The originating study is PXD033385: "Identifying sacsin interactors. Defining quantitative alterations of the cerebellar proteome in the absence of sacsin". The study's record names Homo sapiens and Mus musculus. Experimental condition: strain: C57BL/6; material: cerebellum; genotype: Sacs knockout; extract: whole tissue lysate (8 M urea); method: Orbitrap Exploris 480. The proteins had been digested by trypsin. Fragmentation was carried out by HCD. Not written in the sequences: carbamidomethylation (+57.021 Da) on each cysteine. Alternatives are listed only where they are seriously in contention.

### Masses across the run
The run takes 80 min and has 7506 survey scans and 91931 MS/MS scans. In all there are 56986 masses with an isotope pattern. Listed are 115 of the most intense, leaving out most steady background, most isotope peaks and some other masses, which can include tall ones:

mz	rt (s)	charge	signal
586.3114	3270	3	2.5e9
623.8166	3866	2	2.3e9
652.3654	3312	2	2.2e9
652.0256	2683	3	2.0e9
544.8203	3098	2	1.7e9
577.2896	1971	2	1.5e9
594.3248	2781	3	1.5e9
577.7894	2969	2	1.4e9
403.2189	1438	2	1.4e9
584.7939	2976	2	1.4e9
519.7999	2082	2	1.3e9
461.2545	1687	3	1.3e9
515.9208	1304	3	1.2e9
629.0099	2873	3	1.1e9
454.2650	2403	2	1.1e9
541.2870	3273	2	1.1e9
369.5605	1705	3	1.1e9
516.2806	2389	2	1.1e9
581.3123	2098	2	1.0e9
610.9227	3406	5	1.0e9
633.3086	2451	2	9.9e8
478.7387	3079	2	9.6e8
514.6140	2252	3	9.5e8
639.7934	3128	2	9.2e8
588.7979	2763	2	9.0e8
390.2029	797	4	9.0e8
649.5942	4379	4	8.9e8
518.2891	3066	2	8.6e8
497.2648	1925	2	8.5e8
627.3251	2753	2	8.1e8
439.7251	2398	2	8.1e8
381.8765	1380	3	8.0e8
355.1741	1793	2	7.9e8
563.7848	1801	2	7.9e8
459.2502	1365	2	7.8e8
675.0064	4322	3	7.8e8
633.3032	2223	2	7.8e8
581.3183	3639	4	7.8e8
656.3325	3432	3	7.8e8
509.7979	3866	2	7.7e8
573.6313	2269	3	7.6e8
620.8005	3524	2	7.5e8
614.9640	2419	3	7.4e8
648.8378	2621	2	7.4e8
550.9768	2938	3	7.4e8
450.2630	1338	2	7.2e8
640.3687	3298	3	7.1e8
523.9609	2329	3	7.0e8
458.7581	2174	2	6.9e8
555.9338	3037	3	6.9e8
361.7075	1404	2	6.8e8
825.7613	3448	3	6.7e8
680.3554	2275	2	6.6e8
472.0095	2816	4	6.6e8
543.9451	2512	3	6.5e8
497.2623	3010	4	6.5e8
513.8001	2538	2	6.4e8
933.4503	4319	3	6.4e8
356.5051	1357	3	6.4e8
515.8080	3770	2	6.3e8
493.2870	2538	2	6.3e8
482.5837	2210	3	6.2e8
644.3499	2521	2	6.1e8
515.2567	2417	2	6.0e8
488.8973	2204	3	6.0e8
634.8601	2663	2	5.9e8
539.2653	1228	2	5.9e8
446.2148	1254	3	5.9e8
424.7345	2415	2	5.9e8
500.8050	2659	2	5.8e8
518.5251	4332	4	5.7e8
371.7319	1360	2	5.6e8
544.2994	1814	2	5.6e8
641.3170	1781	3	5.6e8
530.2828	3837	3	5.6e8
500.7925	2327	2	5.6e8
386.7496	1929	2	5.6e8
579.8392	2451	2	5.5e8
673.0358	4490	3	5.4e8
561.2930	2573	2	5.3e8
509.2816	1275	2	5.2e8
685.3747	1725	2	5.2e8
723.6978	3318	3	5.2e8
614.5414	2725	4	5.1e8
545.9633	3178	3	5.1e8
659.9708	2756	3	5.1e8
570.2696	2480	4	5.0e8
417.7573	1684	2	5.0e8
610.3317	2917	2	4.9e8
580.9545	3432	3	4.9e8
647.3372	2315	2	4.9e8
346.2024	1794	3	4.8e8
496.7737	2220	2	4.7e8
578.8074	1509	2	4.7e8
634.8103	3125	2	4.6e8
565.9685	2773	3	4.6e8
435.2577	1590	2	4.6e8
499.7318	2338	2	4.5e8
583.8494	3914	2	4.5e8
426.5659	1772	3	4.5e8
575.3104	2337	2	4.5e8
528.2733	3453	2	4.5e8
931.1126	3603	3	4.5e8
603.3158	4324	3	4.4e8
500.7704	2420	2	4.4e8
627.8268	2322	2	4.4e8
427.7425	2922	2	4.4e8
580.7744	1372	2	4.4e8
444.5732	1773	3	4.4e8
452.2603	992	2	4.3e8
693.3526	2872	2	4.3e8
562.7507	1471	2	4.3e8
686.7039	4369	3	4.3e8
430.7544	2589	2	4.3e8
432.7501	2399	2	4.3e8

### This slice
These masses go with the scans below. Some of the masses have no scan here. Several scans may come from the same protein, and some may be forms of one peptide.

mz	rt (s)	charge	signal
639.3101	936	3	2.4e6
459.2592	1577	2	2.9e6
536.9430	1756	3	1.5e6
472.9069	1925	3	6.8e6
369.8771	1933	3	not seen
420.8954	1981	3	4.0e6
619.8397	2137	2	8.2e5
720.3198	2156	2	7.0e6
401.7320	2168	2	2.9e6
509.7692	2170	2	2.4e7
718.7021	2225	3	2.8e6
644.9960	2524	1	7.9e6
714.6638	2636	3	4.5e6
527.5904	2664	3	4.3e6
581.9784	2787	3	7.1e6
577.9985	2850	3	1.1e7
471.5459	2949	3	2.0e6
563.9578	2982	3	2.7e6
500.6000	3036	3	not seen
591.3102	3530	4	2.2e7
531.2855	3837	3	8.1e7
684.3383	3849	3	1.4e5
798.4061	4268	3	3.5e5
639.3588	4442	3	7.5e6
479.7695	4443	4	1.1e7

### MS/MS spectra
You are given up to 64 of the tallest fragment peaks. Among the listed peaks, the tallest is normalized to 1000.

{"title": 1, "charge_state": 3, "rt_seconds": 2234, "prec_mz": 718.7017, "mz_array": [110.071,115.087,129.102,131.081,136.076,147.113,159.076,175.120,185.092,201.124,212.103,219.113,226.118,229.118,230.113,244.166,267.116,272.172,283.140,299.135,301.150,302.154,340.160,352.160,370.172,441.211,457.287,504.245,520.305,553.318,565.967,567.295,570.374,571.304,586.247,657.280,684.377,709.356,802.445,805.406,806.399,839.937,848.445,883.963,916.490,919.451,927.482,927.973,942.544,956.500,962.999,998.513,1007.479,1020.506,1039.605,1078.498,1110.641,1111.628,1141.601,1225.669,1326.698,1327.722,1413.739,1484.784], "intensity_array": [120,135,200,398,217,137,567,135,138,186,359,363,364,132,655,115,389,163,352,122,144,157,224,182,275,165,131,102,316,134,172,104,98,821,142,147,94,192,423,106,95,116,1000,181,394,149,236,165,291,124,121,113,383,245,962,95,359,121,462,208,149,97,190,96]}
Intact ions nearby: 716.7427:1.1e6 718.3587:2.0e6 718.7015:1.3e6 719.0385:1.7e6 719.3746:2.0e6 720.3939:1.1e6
Sequence: SAAASAPNASTDAPPFQLGKPR [0.99]
Fragment assignments: a2 131.081 | b2 159.076 | y1 175.120 | b3-H2O 212.103 | b3 230.113 | y2 272.172 | b4-H2O 283.140 | b4 301.150 | b5-H2O 370.172 | b6-H2O 441.211 | y4 457.287 | y9++ 520.305 | y5 570.374 | internal-PNASTD 586.247 | y16-NH3++ 839.937 | y16++ 848.445 | y17++ 883.963 | y18++ 927.482 | y8 942.544 | y19++ 962.999 | y20++ 998.513 | y9 1039.605 | y10 1110.641 | y11 1225.669 | y13 1413.739 | y14 1484.784

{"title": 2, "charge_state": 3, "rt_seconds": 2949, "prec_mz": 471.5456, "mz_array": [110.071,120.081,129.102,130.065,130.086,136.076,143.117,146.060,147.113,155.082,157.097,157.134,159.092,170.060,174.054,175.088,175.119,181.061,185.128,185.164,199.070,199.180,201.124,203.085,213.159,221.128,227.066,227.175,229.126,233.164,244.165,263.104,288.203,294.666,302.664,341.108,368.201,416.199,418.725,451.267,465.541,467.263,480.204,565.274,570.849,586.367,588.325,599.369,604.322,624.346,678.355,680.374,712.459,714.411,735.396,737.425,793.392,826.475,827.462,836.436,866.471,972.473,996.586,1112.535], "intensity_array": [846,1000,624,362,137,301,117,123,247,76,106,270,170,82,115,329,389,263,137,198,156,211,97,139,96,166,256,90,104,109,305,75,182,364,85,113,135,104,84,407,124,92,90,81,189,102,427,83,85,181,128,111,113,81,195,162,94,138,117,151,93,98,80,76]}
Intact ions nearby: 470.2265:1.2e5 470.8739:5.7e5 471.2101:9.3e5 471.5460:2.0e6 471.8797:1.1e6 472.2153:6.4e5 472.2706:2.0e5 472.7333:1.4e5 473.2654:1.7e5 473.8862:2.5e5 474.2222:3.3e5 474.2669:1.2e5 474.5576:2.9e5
Sequence: QDDW(+31.99)TFHYLR [0.90]
Fragment assignments: imm. H 110.071 | imm. F 120.081 | imm. Y 136.076 | imm. W 159.092 | y1 175.119 | b2-NH3 227.066 | y2 288.203 | y4++ 294.666 | b3-H2O 341.108 | y5++ 368.201 | y6++ 418.725 | y3 451.267 | prec-H2O+++ 465.541 | y4 588.325 | y5 735.396 | y6 836.436

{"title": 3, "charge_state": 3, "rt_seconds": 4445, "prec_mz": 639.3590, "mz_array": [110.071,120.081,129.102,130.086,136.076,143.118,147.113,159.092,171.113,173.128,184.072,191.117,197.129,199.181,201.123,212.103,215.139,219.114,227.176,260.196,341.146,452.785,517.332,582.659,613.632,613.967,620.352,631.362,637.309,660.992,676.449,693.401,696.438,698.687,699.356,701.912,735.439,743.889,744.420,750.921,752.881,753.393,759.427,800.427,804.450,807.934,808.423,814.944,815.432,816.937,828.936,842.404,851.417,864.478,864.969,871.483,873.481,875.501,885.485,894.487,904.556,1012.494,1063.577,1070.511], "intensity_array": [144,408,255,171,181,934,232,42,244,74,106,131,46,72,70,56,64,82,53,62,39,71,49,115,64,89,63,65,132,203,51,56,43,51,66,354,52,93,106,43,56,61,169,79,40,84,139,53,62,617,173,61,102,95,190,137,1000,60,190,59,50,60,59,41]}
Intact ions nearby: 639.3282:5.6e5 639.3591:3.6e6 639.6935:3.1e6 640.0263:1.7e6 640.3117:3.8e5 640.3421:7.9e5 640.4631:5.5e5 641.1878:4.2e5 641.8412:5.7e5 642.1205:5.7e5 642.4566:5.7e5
Sequence: GLLDDLRNDLDRLFLK [0.99]
Fragment assignments: imm. F 120.081 | y1-H2O 129.102 | y1-NH3 130.086 | a2 143.118 | y1 147.113 | b2 171.113 | internal-LL-CO 199.181 | internal-LL 227.176 | y2 260.196 | y7++ 452.785 | y14+++ 582.659 | y15+++ 620.352 | y5 676.449 | y11-NH3++ 693.401 | y11++ 701.912 | y12-NH3++ 750.921 | y12++ 759.427 | y13-H2O++ 807.934 | y13-NH3++ 808.423 | y13++ 816.937 | b14++ 828.936 | y14-H2O++ 864.478 | y14-NH3++ 864.969 | y14++ 873.481 | b15++ 885.485 | y7 904.556 | b9 1012.494

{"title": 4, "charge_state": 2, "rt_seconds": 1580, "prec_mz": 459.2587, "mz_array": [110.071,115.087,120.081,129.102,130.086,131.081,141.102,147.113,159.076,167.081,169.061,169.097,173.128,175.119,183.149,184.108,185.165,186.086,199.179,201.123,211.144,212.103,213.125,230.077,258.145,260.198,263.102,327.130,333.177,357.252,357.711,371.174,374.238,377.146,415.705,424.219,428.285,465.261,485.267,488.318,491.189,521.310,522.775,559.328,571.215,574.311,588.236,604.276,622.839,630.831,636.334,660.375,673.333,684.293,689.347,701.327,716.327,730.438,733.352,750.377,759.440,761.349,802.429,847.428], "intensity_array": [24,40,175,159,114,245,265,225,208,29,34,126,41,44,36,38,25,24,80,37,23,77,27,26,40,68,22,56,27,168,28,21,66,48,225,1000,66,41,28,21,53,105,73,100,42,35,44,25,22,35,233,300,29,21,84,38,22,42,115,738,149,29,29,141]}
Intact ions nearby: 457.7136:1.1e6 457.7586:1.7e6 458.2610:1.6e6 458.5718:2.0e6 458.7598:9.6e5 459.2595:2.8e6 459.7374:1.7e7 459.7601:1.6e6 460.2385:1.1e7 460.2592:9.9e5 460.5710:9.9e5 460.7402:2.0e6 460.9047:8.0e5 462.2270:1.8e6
Sequence: SAVTMAPIK [0.99]
Fragment assignments: y1-H2O 129.102 | y1-NH3 130.086 | a2 131.081 | y1 147.113 | b2 159.076 | b3 258.145 | y2 260.198 | y3 357.252 | y4 428.285 | y5 559.328 | y6 660.375 | y7 759.440

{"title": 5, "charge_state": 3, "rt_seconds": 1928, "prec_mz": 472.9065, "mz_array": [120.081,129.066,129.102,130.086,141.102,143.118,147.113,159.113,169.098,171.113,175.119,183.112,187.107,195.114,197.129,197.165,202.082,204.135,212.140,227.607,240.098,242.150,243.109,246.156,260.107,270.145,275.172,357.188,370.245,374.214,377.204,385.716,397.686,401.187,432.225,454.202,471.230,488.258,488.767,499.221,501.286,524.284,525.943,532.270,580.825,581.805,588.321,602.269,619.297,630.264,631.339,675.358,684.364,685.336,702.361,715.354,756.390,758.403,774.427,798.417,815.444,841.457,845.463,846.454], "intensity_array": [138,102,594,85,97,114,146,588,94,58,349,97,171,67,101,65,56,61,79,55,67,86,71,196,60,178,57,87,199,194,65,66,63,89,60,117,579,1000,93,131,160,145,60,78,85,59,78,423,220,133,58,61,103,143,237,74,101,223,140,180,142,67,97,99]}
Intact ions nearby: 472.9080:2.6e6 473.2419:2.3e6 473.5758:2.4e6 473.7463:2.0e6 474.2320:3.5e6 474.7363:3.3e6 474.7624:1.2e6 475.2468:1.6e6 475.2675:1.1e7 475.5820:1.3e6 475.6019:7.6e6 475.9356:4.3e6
Sequence: KIQMSNLMN(-17.03)QAR [0.70]
Fragment assignments: y1 175.119 | y4-NH3++ 227.607 | y2 246.156 | y3-NH3 357.188 | b3 370.245 | y3 374.214 | y4-NH3 454.202 | y4 471.230 | b4 501.286 | b5 588.321 | y5 602.269 | b6-NH3 685.336 | b6 702.361 | y6 715.354 | b7-NH3 798.417 | b7 815.444

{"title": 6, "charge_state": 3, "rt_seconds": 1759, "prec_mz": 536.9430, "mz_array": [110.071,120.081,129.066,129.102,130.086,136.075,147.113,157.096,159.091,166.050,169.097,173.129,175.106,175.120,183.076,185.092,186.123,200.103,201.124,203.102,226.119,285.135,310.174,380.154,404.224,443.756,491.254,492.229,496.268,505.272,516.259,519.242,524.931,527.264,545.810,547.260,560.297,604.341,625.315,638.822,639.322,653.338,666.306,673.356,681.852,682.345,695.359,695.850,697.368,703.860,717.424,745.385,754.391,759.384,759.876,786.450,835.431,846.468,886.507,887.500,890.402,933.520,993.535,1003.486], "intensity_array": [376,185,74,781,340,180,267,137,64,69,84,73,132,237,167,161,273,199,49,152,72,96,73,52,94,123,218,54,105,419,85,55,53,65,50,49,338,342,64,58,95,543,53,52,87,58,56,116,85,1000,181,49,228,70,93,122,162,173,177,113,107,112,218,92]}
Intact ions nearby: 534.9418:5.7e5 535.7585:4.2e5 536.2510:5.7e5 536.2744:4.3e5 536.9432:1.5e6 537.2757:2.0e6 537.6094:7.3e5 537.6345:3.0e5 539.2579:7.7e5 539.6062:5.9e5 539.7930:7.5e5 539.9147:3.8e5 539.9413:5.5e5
Sequence: AQGDNKFEIVTTQR at M+2 [0.90]
Fragment assignments: imm. F 120.081 | y1 175.120 | b2-NH3 183.076 | b2 200.103 | y3 404.224 | y4 505.272 | y5 604.341 | y12-H2O++ 695.359 | y12-NH3++ 695.850 | y6 717.424 | y13-H2O++ 759.384 | y13-NH3++ 759.876 | y7 846.468 | b8 890.402 | y8 993.535 | b9 1003.486

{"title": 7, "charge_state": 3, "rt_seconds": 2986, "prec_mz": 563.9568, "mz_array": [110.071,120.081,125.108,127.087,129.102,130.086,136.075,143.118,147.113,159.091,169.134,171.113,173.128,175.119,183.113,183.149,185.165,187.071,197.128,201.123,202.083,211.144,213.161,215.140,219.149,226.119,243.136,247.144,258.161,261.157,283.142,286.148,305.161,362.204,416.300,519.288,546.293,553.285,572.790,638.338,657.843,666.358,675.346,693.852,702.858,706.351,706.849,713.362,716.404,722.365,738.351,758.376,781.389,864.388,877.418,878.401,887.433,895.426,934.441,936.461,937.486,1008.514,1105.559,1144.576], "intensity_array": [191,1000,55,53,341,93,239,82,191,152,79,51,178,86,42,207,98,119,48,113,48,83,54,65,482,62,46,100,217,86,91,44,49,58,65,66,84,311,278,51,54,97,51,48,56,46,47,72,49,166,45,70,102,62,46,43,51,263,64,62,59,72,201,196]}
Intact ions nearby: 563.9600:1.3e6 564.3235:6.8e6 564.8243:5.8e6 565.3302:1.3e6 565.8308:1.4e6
Sequence: unidentified

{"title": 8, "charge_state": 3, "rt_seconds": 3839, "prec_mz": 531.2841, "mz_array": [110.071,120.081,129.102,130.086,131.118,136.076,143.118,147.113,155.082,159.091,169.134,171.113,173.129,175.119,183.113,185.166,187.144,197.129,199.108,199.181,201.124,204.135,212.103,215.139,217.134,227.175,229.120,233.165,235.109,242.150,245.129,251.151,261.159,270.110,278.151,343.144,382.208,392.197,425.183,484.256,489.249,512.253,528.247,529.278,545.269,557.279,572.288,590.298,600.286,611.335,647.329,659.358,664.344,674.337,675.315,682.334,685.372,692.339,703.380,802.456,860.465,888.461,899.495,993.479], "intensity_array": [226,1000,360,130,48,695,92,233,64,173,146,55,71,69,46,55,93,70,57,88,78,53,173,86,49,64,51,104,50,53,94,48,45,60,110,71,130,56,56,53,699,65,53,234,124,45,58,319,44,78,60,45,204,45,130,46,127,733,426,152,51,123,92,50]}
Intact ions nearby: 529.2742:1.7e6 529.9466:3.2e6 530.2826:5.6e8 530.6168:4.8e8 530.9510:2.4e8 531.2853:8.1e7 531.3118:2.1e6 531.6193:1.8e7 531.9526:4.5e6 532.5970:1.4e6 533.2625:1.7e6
Sequence: FPGINYPVLTPNMK at M+1 [0.99]
Fragment assignments: imm. F 120.081 | y1-H2O 129.102 | y1-NH3 130.086 | imm. Y 136.076 | internal-GI-CO 143.118 | y1 147.113 | internal-PG 155.082 | internal-PV-CO 169.134 | internal-GI 171.113 | internal-LT-CO 187.144 | internal-PV 197.129 | internal-TP 199.108 | internal-PN 212.103 | internal-LT 215.139 | a2 217.134 | b2 245.129 | y2 278.151 | internal-PNM 343.144 | internal-PGIN 382.208 | y3 392.197 | y4 489.249 | b5-NH3 512.253 | b5 529.278 | internal-PGINY 545.269 | y5-H2O 572.288 | y5 590.298 | a6 664.344 | b6-H2O 674.337 | b6-NH3 675.315 | y6-H2O 685.372 | b6 692.339 | y6 703.380 | y7 802.456 | a8 860.465 | b8 888.461 | y8 899.495

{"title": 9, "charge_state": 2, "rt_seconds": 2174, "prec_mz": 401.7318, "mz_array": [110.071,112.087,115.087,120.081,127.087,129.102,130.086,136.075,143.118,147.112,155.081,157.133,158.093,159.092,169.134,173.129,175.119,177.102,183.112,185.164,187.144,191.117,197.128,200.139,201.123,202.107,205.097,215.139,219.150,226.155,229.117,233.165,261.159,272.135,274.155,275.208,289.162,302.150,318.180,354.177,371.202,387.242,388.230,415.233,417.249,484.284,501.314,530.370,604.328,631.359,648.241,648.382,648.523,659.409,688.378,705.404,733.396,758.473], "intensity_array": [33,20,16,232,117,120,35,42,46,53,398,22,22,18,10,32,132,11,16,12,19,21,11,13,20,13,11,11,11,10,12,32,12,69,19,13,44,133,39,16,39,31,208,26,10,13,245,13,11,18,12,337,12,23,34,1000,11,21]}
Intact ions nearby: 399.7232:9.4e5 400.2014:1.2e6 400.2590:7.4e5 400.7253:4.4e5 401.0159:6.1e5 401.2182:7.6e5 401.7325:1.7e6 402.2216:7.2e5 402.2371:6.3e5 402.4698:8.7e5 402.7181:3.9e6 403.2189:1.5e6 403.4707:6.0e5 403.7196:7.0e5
Sequence: PGFIVNR [0.99]
Fragment assignments: imm. R-NH3 112.087 | imm. F 120.081 | a2 127.087 | b2 155.081 | y1-NH3 158.093 | y1 175.119 | internal-GF-CO 177.102 | internal-GF 205.097 | internal-FI-CO 233.165 | internal-FI 261.159 | y2-NH3 272.135 | a3 274.155 | y2 289.162 | b3 302.150 | internal-GFI 318.180 | y3-NH3 371.202 | a4 387.242 | y3 388.230 | b4 415.233 | internal-GFIV 417.249 | y4-NH3 484.284 | y4 501.314 | y5-NH3 631.359 | y5 648.382 | y6-NH3 688.378 | y6 705.404

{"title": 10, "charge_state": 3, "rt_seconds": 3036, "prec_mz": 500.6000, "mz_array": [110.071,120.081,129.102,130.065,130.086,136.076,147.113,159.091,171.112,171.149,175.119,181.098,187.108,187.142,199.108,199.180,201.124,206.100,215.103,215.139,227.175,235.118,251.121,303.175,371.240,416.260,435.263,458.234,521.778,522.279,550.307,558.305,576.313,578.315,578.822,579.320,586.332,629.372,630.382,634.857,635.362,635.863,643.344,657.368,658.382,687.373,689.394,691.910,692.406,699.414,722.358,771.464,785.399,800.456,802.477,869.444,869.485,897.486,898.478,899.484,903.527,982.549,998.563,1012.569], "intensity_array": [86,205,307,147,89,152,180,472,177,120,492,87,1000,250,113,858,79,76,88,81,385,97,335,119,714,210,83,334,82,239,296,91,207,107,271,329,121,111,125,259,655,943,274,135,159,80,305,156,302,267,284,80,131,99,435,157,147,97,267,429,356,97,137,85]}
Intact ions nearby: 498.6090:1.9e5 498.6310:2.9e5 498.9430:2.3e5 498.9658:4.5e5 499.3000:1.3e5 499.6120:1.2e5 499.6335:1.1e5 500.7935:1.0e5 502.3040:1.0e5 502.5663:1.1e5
Sequence: DVWTEGILKPADR [0.99]
Fragment assignments: imm. W 159.091 | y1 175.119 | y3++ 181.098 | a2 187.108 | b2 215.103 | y8++ 435.263 | y4 458.234 | b9++ 521.778 | y10++ 550.307 | y5 586.332 | y11++ 643.344 | y6 699.414 | y9 998.563

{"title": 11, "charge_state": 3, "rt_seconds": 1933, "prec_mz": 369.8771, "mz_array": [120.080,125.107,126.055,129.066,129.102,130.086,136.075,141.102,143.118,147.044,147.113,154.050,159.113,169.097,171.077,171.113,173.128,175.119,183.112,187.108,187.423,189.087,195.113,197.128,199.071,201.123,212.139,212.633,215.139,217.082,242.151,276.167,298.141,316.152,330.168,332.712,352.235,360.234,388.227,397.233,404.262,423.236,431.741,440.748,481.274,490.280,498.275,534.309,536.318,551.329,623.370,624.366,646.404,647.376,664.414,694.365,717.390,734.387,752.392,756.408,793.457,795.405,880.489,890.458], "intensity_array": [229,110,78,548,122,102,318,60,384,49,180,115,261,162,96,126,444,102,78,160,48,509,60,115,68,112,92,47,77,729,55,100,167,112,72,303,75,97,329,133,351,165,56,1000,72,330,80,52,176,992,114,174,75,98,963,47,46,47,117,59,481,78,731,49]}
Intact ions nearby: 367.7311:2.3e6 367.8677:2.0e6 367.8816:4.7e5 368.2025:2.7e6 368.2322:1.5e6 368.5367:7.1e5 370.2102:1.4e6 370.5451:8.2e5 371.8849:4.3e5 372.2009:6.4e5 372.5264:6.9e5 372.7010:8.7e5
Sequence: GAVSELFTRK [0.99]
Fragment assignments: imm. F 120.080 | b2 129.066 | y1-H2O 129.102 | y1-NH3 130.086 | internal-AV-CO 143.118 | y1 147.113 | internal-VS-CO 159.113 | internal-VS-H2O 169.097 | internal-AV 171.113 | internal-VS 187.108 | internal-SE-CO 189.087 | internal-SE-H2O 199.071 | internal-SE 217.082 | y4++ 276.167 | internal-VSE-H2O 298.141 | internal-VSE 316.152 | internal-SEL 330.168 | y5++ 332.712 | y6-H2O++ 388.227 | y6++ 397.233 | y3 404.262 | y7-H2O++ 431.741 | y7++ 440.748 | y8-H2O++ 481.274 | y8++ 490.280 | y4-NH3 534.309 | y4 551.329 | y5-H2O 646.404 | y5 664.414 | y6 793.457 | y7 880.489

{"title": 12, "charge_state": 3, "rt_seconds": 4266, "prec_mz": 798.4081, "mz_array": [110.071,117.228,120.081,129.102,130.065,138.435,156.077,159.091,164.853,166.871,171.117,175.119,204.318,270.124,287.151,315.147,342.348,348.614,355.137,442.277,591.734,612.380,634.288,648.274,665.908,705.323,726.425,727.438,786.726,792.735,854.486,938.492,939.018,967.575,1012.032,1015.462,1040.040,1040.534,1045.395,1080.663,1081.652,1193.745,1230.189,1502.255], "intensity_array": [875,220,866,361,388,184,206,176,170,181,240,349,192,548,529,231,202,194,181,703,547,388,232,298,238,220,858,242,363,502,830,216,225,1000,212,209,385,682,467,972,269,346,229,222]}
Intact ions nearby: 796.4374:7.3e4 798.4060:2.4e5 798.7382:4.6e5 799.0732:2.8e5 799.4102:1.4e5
Sequence: QWGFDDEANHLLLQNGLPAVR [0.99]
Fragment assignments: imm. H 110.071 | imm. F 120.081 | imm. W 159.091 | y1 175.119 | a2 287.151 | b2 315.147 | b3-NH3 355.137 | y4 442.277 | b10-H2O++ 591.734 | y6 612.380 | b11-H2O++ 648.274 | y12++ 665.908 | b12-NH3++ 705.323 | y7 726.425 | prec-NH3+++ 792.735 | y8 854.486 | y9 967.575 | y19++ 1040.040 | y19++ M+1 1040.534 | b9-H2O 1045.395 | y10 1080.663 | y11 1193.745

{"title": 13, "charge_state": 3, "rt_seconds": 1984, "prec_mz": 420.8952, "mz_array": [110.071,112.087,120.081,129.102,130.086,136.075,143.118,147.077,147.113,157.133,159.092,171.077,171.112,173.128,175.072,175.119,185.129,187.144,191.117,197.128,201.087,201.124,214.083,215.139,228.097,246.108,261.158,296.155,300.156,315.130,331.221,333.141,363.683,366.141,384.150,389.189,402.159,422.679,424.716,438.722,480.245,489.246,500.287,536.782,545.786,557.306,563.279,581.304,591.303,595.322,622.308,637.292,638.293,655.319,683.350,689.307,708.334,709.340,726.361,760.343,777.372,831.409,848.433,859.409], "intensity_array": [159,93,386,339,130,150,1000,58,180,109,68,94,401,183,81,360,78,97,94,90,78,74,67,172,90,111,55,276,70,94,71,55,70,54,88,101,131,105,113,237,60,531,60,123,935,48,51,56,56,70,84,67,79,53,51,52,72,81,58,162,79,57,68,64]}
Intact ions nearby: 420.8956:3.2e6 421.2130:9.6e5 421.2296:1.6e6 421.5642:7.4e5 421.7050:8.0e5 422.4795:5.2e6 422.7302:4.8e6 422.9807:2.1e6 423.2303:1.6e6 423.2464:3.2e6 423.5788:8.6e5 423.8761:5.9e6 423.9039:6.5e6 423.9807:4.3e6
Sequence: AVLTVADMERR [0.99]
Fragment assignments: imm. R-NH3 112.087 | a2 143.118 | b2 171.112 | internal-TV-CO 173.128 | y1 175.119 | internal-LT-CO 187.144 | internal-LT-H2O 197.128 | internal-TV 201.124 | internal-LT 215.139 | y4++ 296.155 | y2 331.221 | y6++ 389.189 | y7++ 438.722 | y8-H2O++ 480.245 | y8++ 489.246 | y9-H2O++ 536.782 | y9++ 545.786 | y4 591.303 | y10++ 595.322 | y5-NH3 689.307 | y6-NH3 760.343 | y6 777.372 | y7-NH3 859.409

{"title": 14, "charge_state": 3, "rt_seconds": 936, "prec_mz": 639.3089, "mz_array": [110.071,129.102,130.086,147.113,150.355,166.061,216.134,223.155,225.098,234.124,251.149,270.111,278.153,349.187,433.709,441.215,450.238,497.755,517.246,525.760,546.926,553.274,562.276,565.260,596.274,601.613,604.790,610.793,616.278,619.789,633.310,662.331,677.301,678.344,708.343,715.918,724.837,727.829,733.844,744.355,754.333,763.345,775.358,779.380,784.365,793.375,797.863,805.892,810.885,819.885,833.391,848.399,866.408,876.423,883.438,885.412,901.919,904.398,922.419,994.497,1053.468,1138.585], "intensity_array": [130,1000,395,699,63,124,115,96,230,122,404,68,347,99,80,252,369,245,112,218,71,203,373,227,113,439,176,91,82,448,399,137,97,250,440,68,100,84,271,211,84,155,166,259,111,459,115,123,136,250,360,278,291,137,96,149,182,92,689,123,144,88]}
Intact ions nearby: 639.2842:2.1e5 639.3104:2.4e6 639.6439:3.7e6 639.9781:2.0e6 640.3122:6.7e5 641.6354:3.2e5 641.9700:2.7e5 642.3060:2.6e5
Sequence: LHERGDASKEDIDTAMK [0.99]
Fragment assignments: imm. H 110.071 | y1-H2O 129.102 | y1-NH3 130.086 | y1 147.113 | internal-SK 216.134 | a2 223.155 | b2 251.149 | y2 278.153 | y3 349.187 | b8++ 433.709 | y4 450.238 | b9++ 497.755 | y9-NH3++ 517.246 | y9++ 525.760 | b10-H2O++ 553.274 | b10++ 562.276 | y5 565.260 | y11-NH3++ 596.274 | y16+++ 601.613 | y11++ 604.790 | b11-H2O++ 610.793 | b11++ 619.789 | prec-H2O+++ 633.310 | y6 678.344 | b6 708.343 | b13-H2O++ 724.837 | b13++ 733.844 | y7-H2O 775.358 | b7 779.380 | b14++ 784.365 | y7 793.375 | b15-H2O++ 810.885 | b15++ 819.885 | y15++ 833.391 | b8-H2O 848.399 | b8 866.408 | b16++ 885.412 | y16++ 901.919 | y8-H2O 904.398 | y8 922.419 | b9 994.497

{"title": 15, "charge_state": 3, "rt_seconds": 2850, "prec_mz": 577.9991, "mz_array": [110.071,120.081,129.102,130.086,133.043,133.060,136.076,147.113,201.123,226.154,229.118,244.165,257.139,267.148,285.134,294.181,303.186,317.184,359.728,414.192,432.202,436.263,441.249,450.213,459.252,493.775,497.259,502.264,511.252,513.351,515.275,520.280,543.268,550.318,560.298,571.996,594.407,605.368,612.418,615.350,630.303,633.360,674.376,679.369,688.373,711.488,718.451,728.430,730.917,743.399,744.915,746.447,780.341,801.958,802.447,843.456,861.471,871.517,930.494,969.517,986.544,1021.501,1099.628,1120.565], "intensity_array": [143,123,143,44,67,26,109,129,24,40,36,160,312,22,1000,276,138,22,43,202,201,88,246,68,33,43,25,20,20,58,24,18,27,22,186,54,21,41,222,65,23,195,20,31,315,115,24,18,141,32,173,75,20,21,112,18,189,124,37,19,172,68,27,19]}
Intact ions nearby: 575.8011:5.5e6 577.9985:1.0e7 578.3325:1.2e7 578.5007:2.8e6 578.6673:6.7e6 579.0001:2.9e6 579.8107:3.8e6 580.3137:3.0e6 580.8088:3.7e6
Sequence: LQLIEELCVKLPVR with a sodium ion in place of a proton (+21.982 Da); the site is not settled [0.15] or DFLVLRTWKTDLPK [0.10]
Fragment assignments under the best match: imm. C(cam) 133.043 | y7++ 436.263 | prec-H2O+++ 571.996 | y5 612.418 | y6 711.488 | b7-H2O 843.456 | b7 861.471 | y7 871.517 | b8 1021.501 | b9 1120.565

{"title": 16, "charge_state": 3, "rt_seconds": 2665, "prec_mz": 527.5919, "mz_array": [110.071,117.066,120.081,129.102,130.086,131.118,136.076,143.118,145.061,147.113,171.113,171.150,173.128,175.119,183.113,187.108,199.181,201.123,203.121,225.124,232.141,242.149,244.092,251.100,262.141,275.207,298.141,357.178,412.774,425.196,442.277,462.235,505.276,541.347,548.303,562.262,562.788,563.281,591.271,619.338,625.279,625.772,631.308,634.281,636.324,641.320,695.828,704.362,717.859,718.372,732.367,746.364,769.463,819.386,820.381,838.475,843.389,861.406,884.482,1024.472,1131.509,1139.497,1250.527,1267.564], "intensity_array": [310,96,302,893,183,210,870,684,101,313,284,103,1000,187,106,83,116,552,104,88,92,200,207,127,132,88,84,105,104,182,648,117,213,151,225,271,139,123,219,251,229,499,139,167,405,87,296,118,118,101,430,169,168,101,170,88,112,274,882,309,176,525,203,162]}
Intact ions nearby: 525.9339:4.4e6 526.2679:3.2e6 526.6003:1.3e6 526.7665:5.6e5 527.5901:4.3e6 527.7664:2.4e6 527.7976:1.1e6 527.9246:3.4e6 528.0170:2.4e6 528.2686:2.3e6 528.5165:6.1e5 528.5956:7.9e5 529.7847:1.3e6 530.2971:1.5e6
Sequence: ISLQDYEGLHYDK [0.99]
Fragment assignments: imm. H 110.071 | y1-H2O 129.102 | y1-NH3 130.086 | imm. Y 136.076 | internal-GL-CO 143.118 | y1 147.113 | internal-GL 171.113 | a2 173.128 | b2-H2O 183.113 | b2 201.123 | internal-LQ 242.149 | internal-QD 244.092 | y2 262.141 | internal-LQD 357.178 | y4 562.262 | y10-H2O++ 625.279 | y10-NH3++ 625.772 | y10++ 634.281 | y6 732.367 | y7-H2O 843.389 | y7 861.406 | y8 1024.472 | y9 1139.497 | y10-NH3 1250.527 | y10 1267.564

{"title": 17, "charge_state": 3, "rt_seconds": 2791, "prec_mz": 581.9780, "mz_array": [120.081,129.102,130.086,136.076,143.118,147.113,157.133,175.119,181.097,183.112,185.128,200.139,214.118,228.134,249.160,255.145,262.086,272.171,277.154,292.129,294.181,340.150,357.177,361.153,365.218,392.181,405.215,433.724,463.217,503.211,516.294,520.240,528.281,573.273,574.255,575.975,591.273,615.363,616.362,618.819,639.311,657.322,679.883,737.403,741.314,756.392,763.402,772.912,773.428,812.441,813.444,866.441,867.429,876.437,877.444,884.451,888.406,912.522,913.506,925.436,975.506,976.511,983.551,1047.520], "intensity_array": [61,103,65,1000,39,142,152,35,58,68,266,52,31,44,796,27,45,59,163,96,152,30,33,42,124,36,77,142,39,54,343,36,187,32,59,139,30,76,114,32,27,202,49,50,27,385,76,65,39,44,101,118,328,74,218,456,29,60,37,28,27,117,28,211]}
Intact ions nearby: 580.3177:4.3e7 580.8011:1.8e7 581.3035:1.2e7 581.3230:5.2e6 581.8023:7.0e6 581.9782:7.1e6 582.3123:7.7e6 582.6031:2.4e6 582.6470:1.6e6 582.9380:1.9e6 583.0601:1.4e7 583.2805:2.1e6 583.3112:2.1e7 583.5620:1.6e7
Sequence: QAADSERLALQALTEK [0.90]
Fragment assignments: y1-H2O 129.102 | y1-NH3 130.086 | y1 147.113 | b9-NH3++ 463.217 | b10++ 528.281 | prec-H2O+++ 575.975 | b12-H2O++ 618.819 | y12++ 679.883 | y13++ 737.403 | b7-NH3 741.314 | y14++ 772.912 | b9-NH3 925.436

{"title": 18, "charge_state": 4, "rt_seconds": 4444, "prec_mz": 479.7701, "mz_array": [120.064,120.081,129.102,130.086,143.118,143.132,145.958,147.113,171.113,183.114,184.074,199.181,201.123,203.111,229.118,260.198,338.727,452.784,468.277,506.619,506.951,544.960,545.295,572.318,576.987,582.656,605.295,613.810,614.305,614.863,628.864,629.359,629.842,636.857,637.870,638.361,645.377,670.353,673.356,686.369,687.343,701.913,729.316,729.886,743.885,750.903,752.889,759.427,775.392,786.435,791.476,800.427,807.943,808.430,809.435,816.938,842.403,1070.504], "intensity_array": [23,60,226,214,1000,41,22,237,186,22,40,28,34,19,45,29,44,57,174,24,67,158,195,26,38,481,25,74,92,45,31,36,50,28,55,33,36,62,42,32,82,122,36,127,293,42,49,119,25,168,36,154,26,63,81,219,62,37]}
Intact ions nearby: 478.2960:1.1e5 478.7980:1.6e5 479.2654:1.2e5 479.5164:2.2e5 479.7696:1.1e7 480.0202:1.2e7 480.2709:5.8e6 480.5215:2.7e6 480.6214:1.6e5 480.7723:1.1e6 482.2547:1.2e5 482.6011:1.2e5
Same neutral mass as scan 3, at another charge and at about the same time. Shared peaks include that scan's b2, y1, y2, y7++, y11++, y12++, y13++ and y14+++.
Sequence: GLLDDLRNDLDRLFLK [0.99]
Fragment assignments: imm. F 120.081 | y1-H2O 129.102 | y1-NH3 130.086 | a2 143.118 | y1 147.113 | b2 171.113 | internal-LD-CO 201.123 | internal-LD 229.118 | y2 260.198 | y5++ 338.727 | y7++ 452.784 | y11+++ 468.277 | y12+++ 506.619 | y13+++ 544.960 | y13+++ M+1 545.295 | y14+++ 582.656 | y10-NH3++ 636.857 | y11++ 701.913 | y12++ 759.427 | y6 791.476 | y13-NH3++ 808.430 | y13++ 816.938

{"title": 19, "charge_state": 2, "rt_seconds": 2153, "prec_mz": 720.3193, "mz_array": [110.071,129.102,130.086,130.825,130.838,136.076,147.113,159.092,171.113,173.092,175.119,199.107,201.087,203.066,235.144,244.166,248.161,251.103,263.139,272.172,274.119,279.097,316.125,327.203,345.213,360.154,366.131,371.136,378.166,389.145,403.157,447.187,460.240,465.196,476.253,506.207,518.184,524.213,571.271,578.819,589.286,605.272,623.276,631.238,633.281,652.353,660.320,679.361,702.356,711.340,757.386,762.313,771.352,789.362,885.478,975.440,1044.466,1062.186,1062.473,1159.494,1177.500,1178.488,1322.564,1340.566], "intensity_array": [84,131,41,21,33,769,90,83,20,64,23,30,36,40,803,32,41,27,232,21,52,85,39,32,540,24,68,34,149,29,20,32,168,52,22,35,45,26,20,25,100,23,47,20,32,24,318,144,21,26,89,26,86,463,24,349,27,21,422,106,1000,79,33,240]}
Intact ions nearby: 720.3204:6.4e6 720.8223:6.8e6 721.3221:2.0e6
Sequence: VYDSWEAEDPTK [0.99]
Fragment assignments: y1-H2O 129.102 | y1-NH3 130.086 | imm. Y 136.076 | y1 147.113 | imm. W 159.092 | internal-PT-CO 171.113 | internal-EA-CO 173.092 | internal-PT 199.107 | internal-EA 201.087 | internal-DS 203.066 | a2 235.144 | y2 248.161 | internal-YD-CO 251.103 | b2 263.139 | internal-SW 274.119 | internal-YD 279.097 | y3-H2O 327.203 | y3 345.213 | b3-H2O 360.154 | internal-YDS 366.131 | internal-DSW-H2O 371.136 | b3 378.166 | internal-DSW 389.145 | b4-H2O 447.187 | y4 460.240 | b4 465.196 | y5-H2O 571.271 | y5 589.286 | y6 660.320 | b6-H2O 762.313 | y7-H2O 771.352 | y7 789.362 | y8 975.440 | y9-H2O 1044.466 | y9 1062.473 | y10-H2O 1159.494 | y10 1177.500 | y11-H2O 1322.564 | y11 1340.566

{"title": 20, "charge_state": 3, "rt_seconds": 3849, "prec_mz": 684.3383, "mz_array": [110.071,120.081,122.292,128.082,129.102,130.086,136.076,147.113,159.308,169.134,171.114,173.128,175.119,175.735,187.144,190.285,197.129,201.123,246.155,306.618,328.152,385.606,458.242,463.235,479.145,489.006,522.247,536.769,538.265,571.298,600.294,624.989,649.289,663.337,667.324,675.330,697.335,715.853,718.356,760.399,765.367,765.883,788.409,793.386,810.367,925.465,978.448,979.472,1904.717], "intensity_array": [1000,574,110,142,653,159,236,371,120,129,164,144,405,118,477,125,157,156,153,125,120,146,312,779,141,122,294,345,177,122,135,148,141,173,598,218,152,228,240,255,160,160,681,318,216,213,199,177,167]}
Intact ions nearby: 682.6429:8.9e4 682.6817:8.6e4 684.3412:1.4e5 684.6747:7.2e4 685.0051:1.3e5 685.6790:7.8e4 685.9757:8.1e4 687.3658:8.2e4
Sequence: QDRFAGLHFFNPVPM(+15.99)MK [0.55] or QDRFAGLHFFNPVPMM(+15.99)K [0.45]
Fragment assignments under the best match: imm. H 110.071 | imm. F 120.081 | y1-H2O 129.102 | y1-NH3 130.086 | y1 147.113 | internal-PV-CO 169.134 | internal-GL 171.114 | internal-PV 197.129 | y4-CH4SO 458.242 | b8++ 463.235 | y4 522.247 | b9++ 536.769 | b5-H2O 600.294 | b11++ 667.324 | b6 675.330 | b12++ 715.853 | y6 718.356 | b7 788.409 | b8 925.465 | y8 979.472

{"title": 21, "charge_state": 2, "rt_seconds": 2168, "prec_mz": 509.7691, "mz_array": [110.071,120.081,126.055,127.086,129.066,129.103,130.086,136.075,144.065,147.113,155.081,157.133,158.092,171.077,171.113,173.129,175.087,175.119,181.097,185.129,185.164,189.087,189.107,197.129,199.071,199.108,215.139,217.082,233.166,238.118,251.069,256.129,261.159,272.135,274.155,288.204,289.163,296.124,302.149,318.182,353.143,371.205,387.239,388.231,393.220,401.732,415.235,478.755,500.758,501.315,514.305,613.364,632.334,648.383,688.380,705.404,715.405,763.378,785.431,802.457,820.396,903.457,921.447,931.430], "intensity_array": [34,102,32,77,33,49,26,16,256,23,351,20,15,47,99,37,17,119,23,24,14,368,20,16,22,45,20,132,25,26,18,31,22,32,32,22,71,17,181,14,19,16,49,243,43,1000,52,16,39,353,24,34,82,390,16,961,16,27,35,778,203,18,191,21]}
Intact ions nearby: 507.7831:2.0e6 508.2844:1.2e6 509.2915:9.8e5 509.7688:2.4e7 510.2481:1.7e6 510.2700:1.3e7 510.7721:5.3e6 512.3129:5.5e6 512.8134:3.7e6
Relative to scan 9, the neutral mass is about 216.07 Da heavier. Shared peaks include scan 9's y1, y2, y3, y4, y5 and y6.
Sequence: DTPGFIVNR [0.99]
Fragment assignments: imm. F 120.081 | internal-PG-CO 127.086 | internal-PG 155.081 | y1-NH3 158.092 | internal-TP-CO 171.113 | y1 175.119 | internal-TP-H2O 181.097 | a2 189.087 | b2-H2O 199.071 | internal-TP 199.108 | b2 217.082 | internal-FI-CO 233.166 | internal-TPG-H2O 238.118 | internal-TPG 256.129 | internal-FI 261.159 | y2-NH3 272.135 | y2 289.163 | b3-H2O 296.124 | internal-PGF 302.149 | internal-GFI 318.182 | b4-H2O 353.143 | y3-NH3 371.205 | y3 388.231 | y7-NH3++ 393.220 | y7++ 401.732 | internal-PGFI 415.235 | y4 501.315 | internal-PGFIV 514.305 | y5 648.383 | y6-NH3 688.380 | y6 705.404 | y7-NH3 785.431 | y7 802.457

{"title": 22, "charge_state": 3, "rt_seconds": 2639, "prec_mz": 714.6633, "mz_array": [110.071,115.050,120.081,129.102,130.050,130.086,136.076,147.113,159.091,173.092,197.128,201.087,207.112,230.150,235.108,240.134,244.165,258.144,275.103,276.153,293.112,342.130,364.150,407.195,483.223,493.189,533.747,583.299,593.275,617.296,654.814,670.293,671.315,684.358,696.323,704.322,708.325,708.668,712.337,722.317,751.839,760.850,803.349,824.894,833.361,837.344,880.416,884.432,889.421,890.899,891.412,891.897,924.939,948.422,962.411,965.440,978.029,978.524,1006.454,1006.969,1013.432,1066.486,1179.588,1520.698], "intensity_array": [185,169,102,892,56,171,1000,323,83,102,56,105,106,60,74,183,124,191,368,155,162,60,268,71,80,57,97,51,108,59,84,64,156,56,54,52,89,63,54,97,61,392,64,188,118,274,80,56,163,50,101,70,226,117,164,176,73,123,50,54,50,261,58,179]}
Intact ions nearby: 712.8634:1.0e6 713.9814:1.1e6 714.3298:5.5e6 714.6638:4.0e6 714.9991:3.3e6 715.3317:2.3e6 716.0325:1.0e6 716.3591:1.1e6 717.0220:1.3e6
Sequence: (+43.01)-SYAEKPDEITKDEWMEK [0.85]
Fragment assignments: y1-H2O 129.102 | y1-NH3 130.086 | imm. Y 136.076 | y1 147.113 | imm. W 159.091 | internal-AE-CO 173.092 | internal-AE 201.087 | internal-YA-CO 207.112 | internal-TK 230.150 | internal-YA 235.108 | y2-H2O 258.144 | y2 276.153 | internal-PDE 342.130 | internal-YAE 364.150 | y3 407.195 | y7++ 483.223 | y8++ 533.747 | y4 593.275 | y10++ 654.814 | y16+++ 671.315 | internal-PDEITK 684.358 | y5 722.317 | y12-H2O++ 751.839 | y12++ 760.850 | y13++ 824.894 | y6 837.344 | y14-H2O++ 880.416 | y14++ 889.421 | y15++ 924.939 | y7-NH3 948.422 | y7 965.440 | y8 1066.486 | y12 1520.698

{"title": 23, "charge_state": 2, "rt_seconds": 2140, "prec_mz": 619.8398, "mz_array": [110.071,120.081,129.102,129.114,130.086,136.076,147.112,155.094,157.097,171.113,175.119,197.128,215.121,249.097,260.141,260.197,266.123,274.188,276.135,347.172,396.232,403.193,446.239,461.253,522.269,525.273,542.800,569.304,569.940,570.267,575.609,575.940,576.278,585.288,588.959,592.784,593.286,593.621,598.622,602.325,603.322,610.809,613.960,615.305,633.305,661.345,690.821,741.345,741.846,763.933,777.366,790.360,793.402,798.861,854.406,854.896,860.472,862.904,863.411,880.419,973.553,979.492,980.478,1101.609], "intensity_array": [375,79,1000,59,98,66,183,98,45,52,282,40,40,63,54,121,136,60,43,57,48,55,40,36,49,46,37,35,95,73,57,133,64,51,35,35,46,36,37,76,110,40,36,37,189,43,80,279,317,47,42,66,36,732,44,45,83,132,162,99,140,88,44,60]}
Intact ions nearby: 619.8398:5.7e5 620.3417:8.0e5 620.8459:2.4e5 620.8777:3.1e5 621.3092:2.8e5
Sequence: HQLEDVTGVLK [0.99]
Fragment assignments: imm. H 110.071 | y1-H2O 129.102 | y1-NH3 130.086 | y1 147.112 | b2-NH3 249.097 | y2 260.197 | b2 266.123 | b7-H2O++ 403.193 | y10-NH3++ 542.800 | y8 860.472 | b8 880.419 | y9 973.553 | b9 979.492 | y10 1101.609

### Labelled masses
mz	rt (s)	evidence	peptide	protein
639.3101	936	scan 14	LHERGDASKEDIDTAMK	Hadh
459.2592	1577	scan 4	SAVTMAPIK	Prdx5
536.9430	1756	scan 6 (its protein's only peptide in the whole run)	AQGDNKFEIVTTQR at M+2	Arap2 (rests on one peptide)
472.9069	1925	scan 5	KIQMSNLMN(-17.03)QAR (uncertain)	Atp6v1e1, if the peptide is right
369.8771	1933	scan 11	GAVSELFTRK	Hmgcl
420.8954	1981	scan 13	AVLTVADMERR	Cct5
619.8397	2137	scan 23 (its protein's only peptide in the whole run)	HQLEDVTGVLK	Arap2 (rests on one peptide)
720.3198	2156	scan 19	VYDSWEAEDPTK	Ndufa10
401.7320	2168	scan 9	PGFIVNR	Hadh
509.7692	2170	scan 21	DTPGFIVNR	Hadh
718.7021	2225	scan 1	SAAASAPNASTDAPPFQLGKPR	Sfxn5
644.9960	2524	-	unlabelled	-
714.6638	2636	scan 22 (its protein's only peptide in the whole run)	(+43.01)-SYAEKPDEITKDEWMEK	Gid8 (rests on one peptide)
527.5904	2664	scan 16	ISLQDYEGLHYDK	Dgki
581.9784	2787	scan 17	QAADSERLALQALTEK	Ckap4
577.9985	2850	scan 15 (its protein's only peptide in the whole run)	LQLIEELCVKLPVR and a sodium ion in place of a proton (+21.982 Da), position not fixed by the fragments (only a guess)	SYNE1, if the peptide is right (rests on one peptide)
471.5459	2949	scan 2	QDDW(+31.99)TFHYLR	Ndufa10
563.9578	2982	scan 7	unlabelled	-
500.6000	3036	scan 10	DVWTEGILKPADR	Ank3
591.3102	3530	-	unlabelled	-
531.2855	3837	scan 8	FPGINYPVLTPNMK at M+1	Hmgcl
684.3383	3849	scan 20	QDRFAGLHFFNPVPM(+15.99)MK (site uncertain)	Hadh
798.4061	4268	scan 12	QWGFDDEANHLLLQNGLPAVR	Cct5
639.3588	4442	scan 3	GLLDDLRNDLDRLFLK	Ckap4
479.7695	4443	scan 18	GLLDDLRNDLDRLFLK	Ckap4

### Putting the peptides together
- Scans 2 and 19: 2 peptides of NADH dehydrogenase [ubiquinone] 1 alpha subcomplex subunit 10, mitochondrial (Ndufa10, Q99LC3). These scans cover residues 257-268 and 286-295 of its 355 residues.
- Scans 3, 17 and 18: 2 peptides of Cytoskeleton-associated protein 4 (Ckap4, Q8BMK4). These scans cover residues 320-335 and 552-567 of its 575 residues.
- Scans 6 and 23: 2 peptides of Arf-GAP with Rho-GAP domain, ANK repeat and PH domain-containing protein 2 (Arap2, Q8BZ05). These scans cover residues 535-548 and 1178-1188 of its 1703 residues.
- Scans 8 and 11: 2 peptides of Hydroxymethylglutaryl-CoA lyase, mitochondrial (Hmgcl, P38060). These scans cover residues 98-111 and 128-137 of its 325 residues.
- Scans 9, 14, 20 and 21: 4 peptides of Hydroxyacyl-coenzyme A dehydrogenase, mitochondrial (Hadh, Q61425). These scans cover residues 163-179, 213-221 and 233-249 of its 314 residues.
- Scans 12 and 13: 2 peptides of T-complex protein 1 subunit epsilon (Cct5, P80316). These scans cover residues 192-202 and 303-323 of its 541 residues.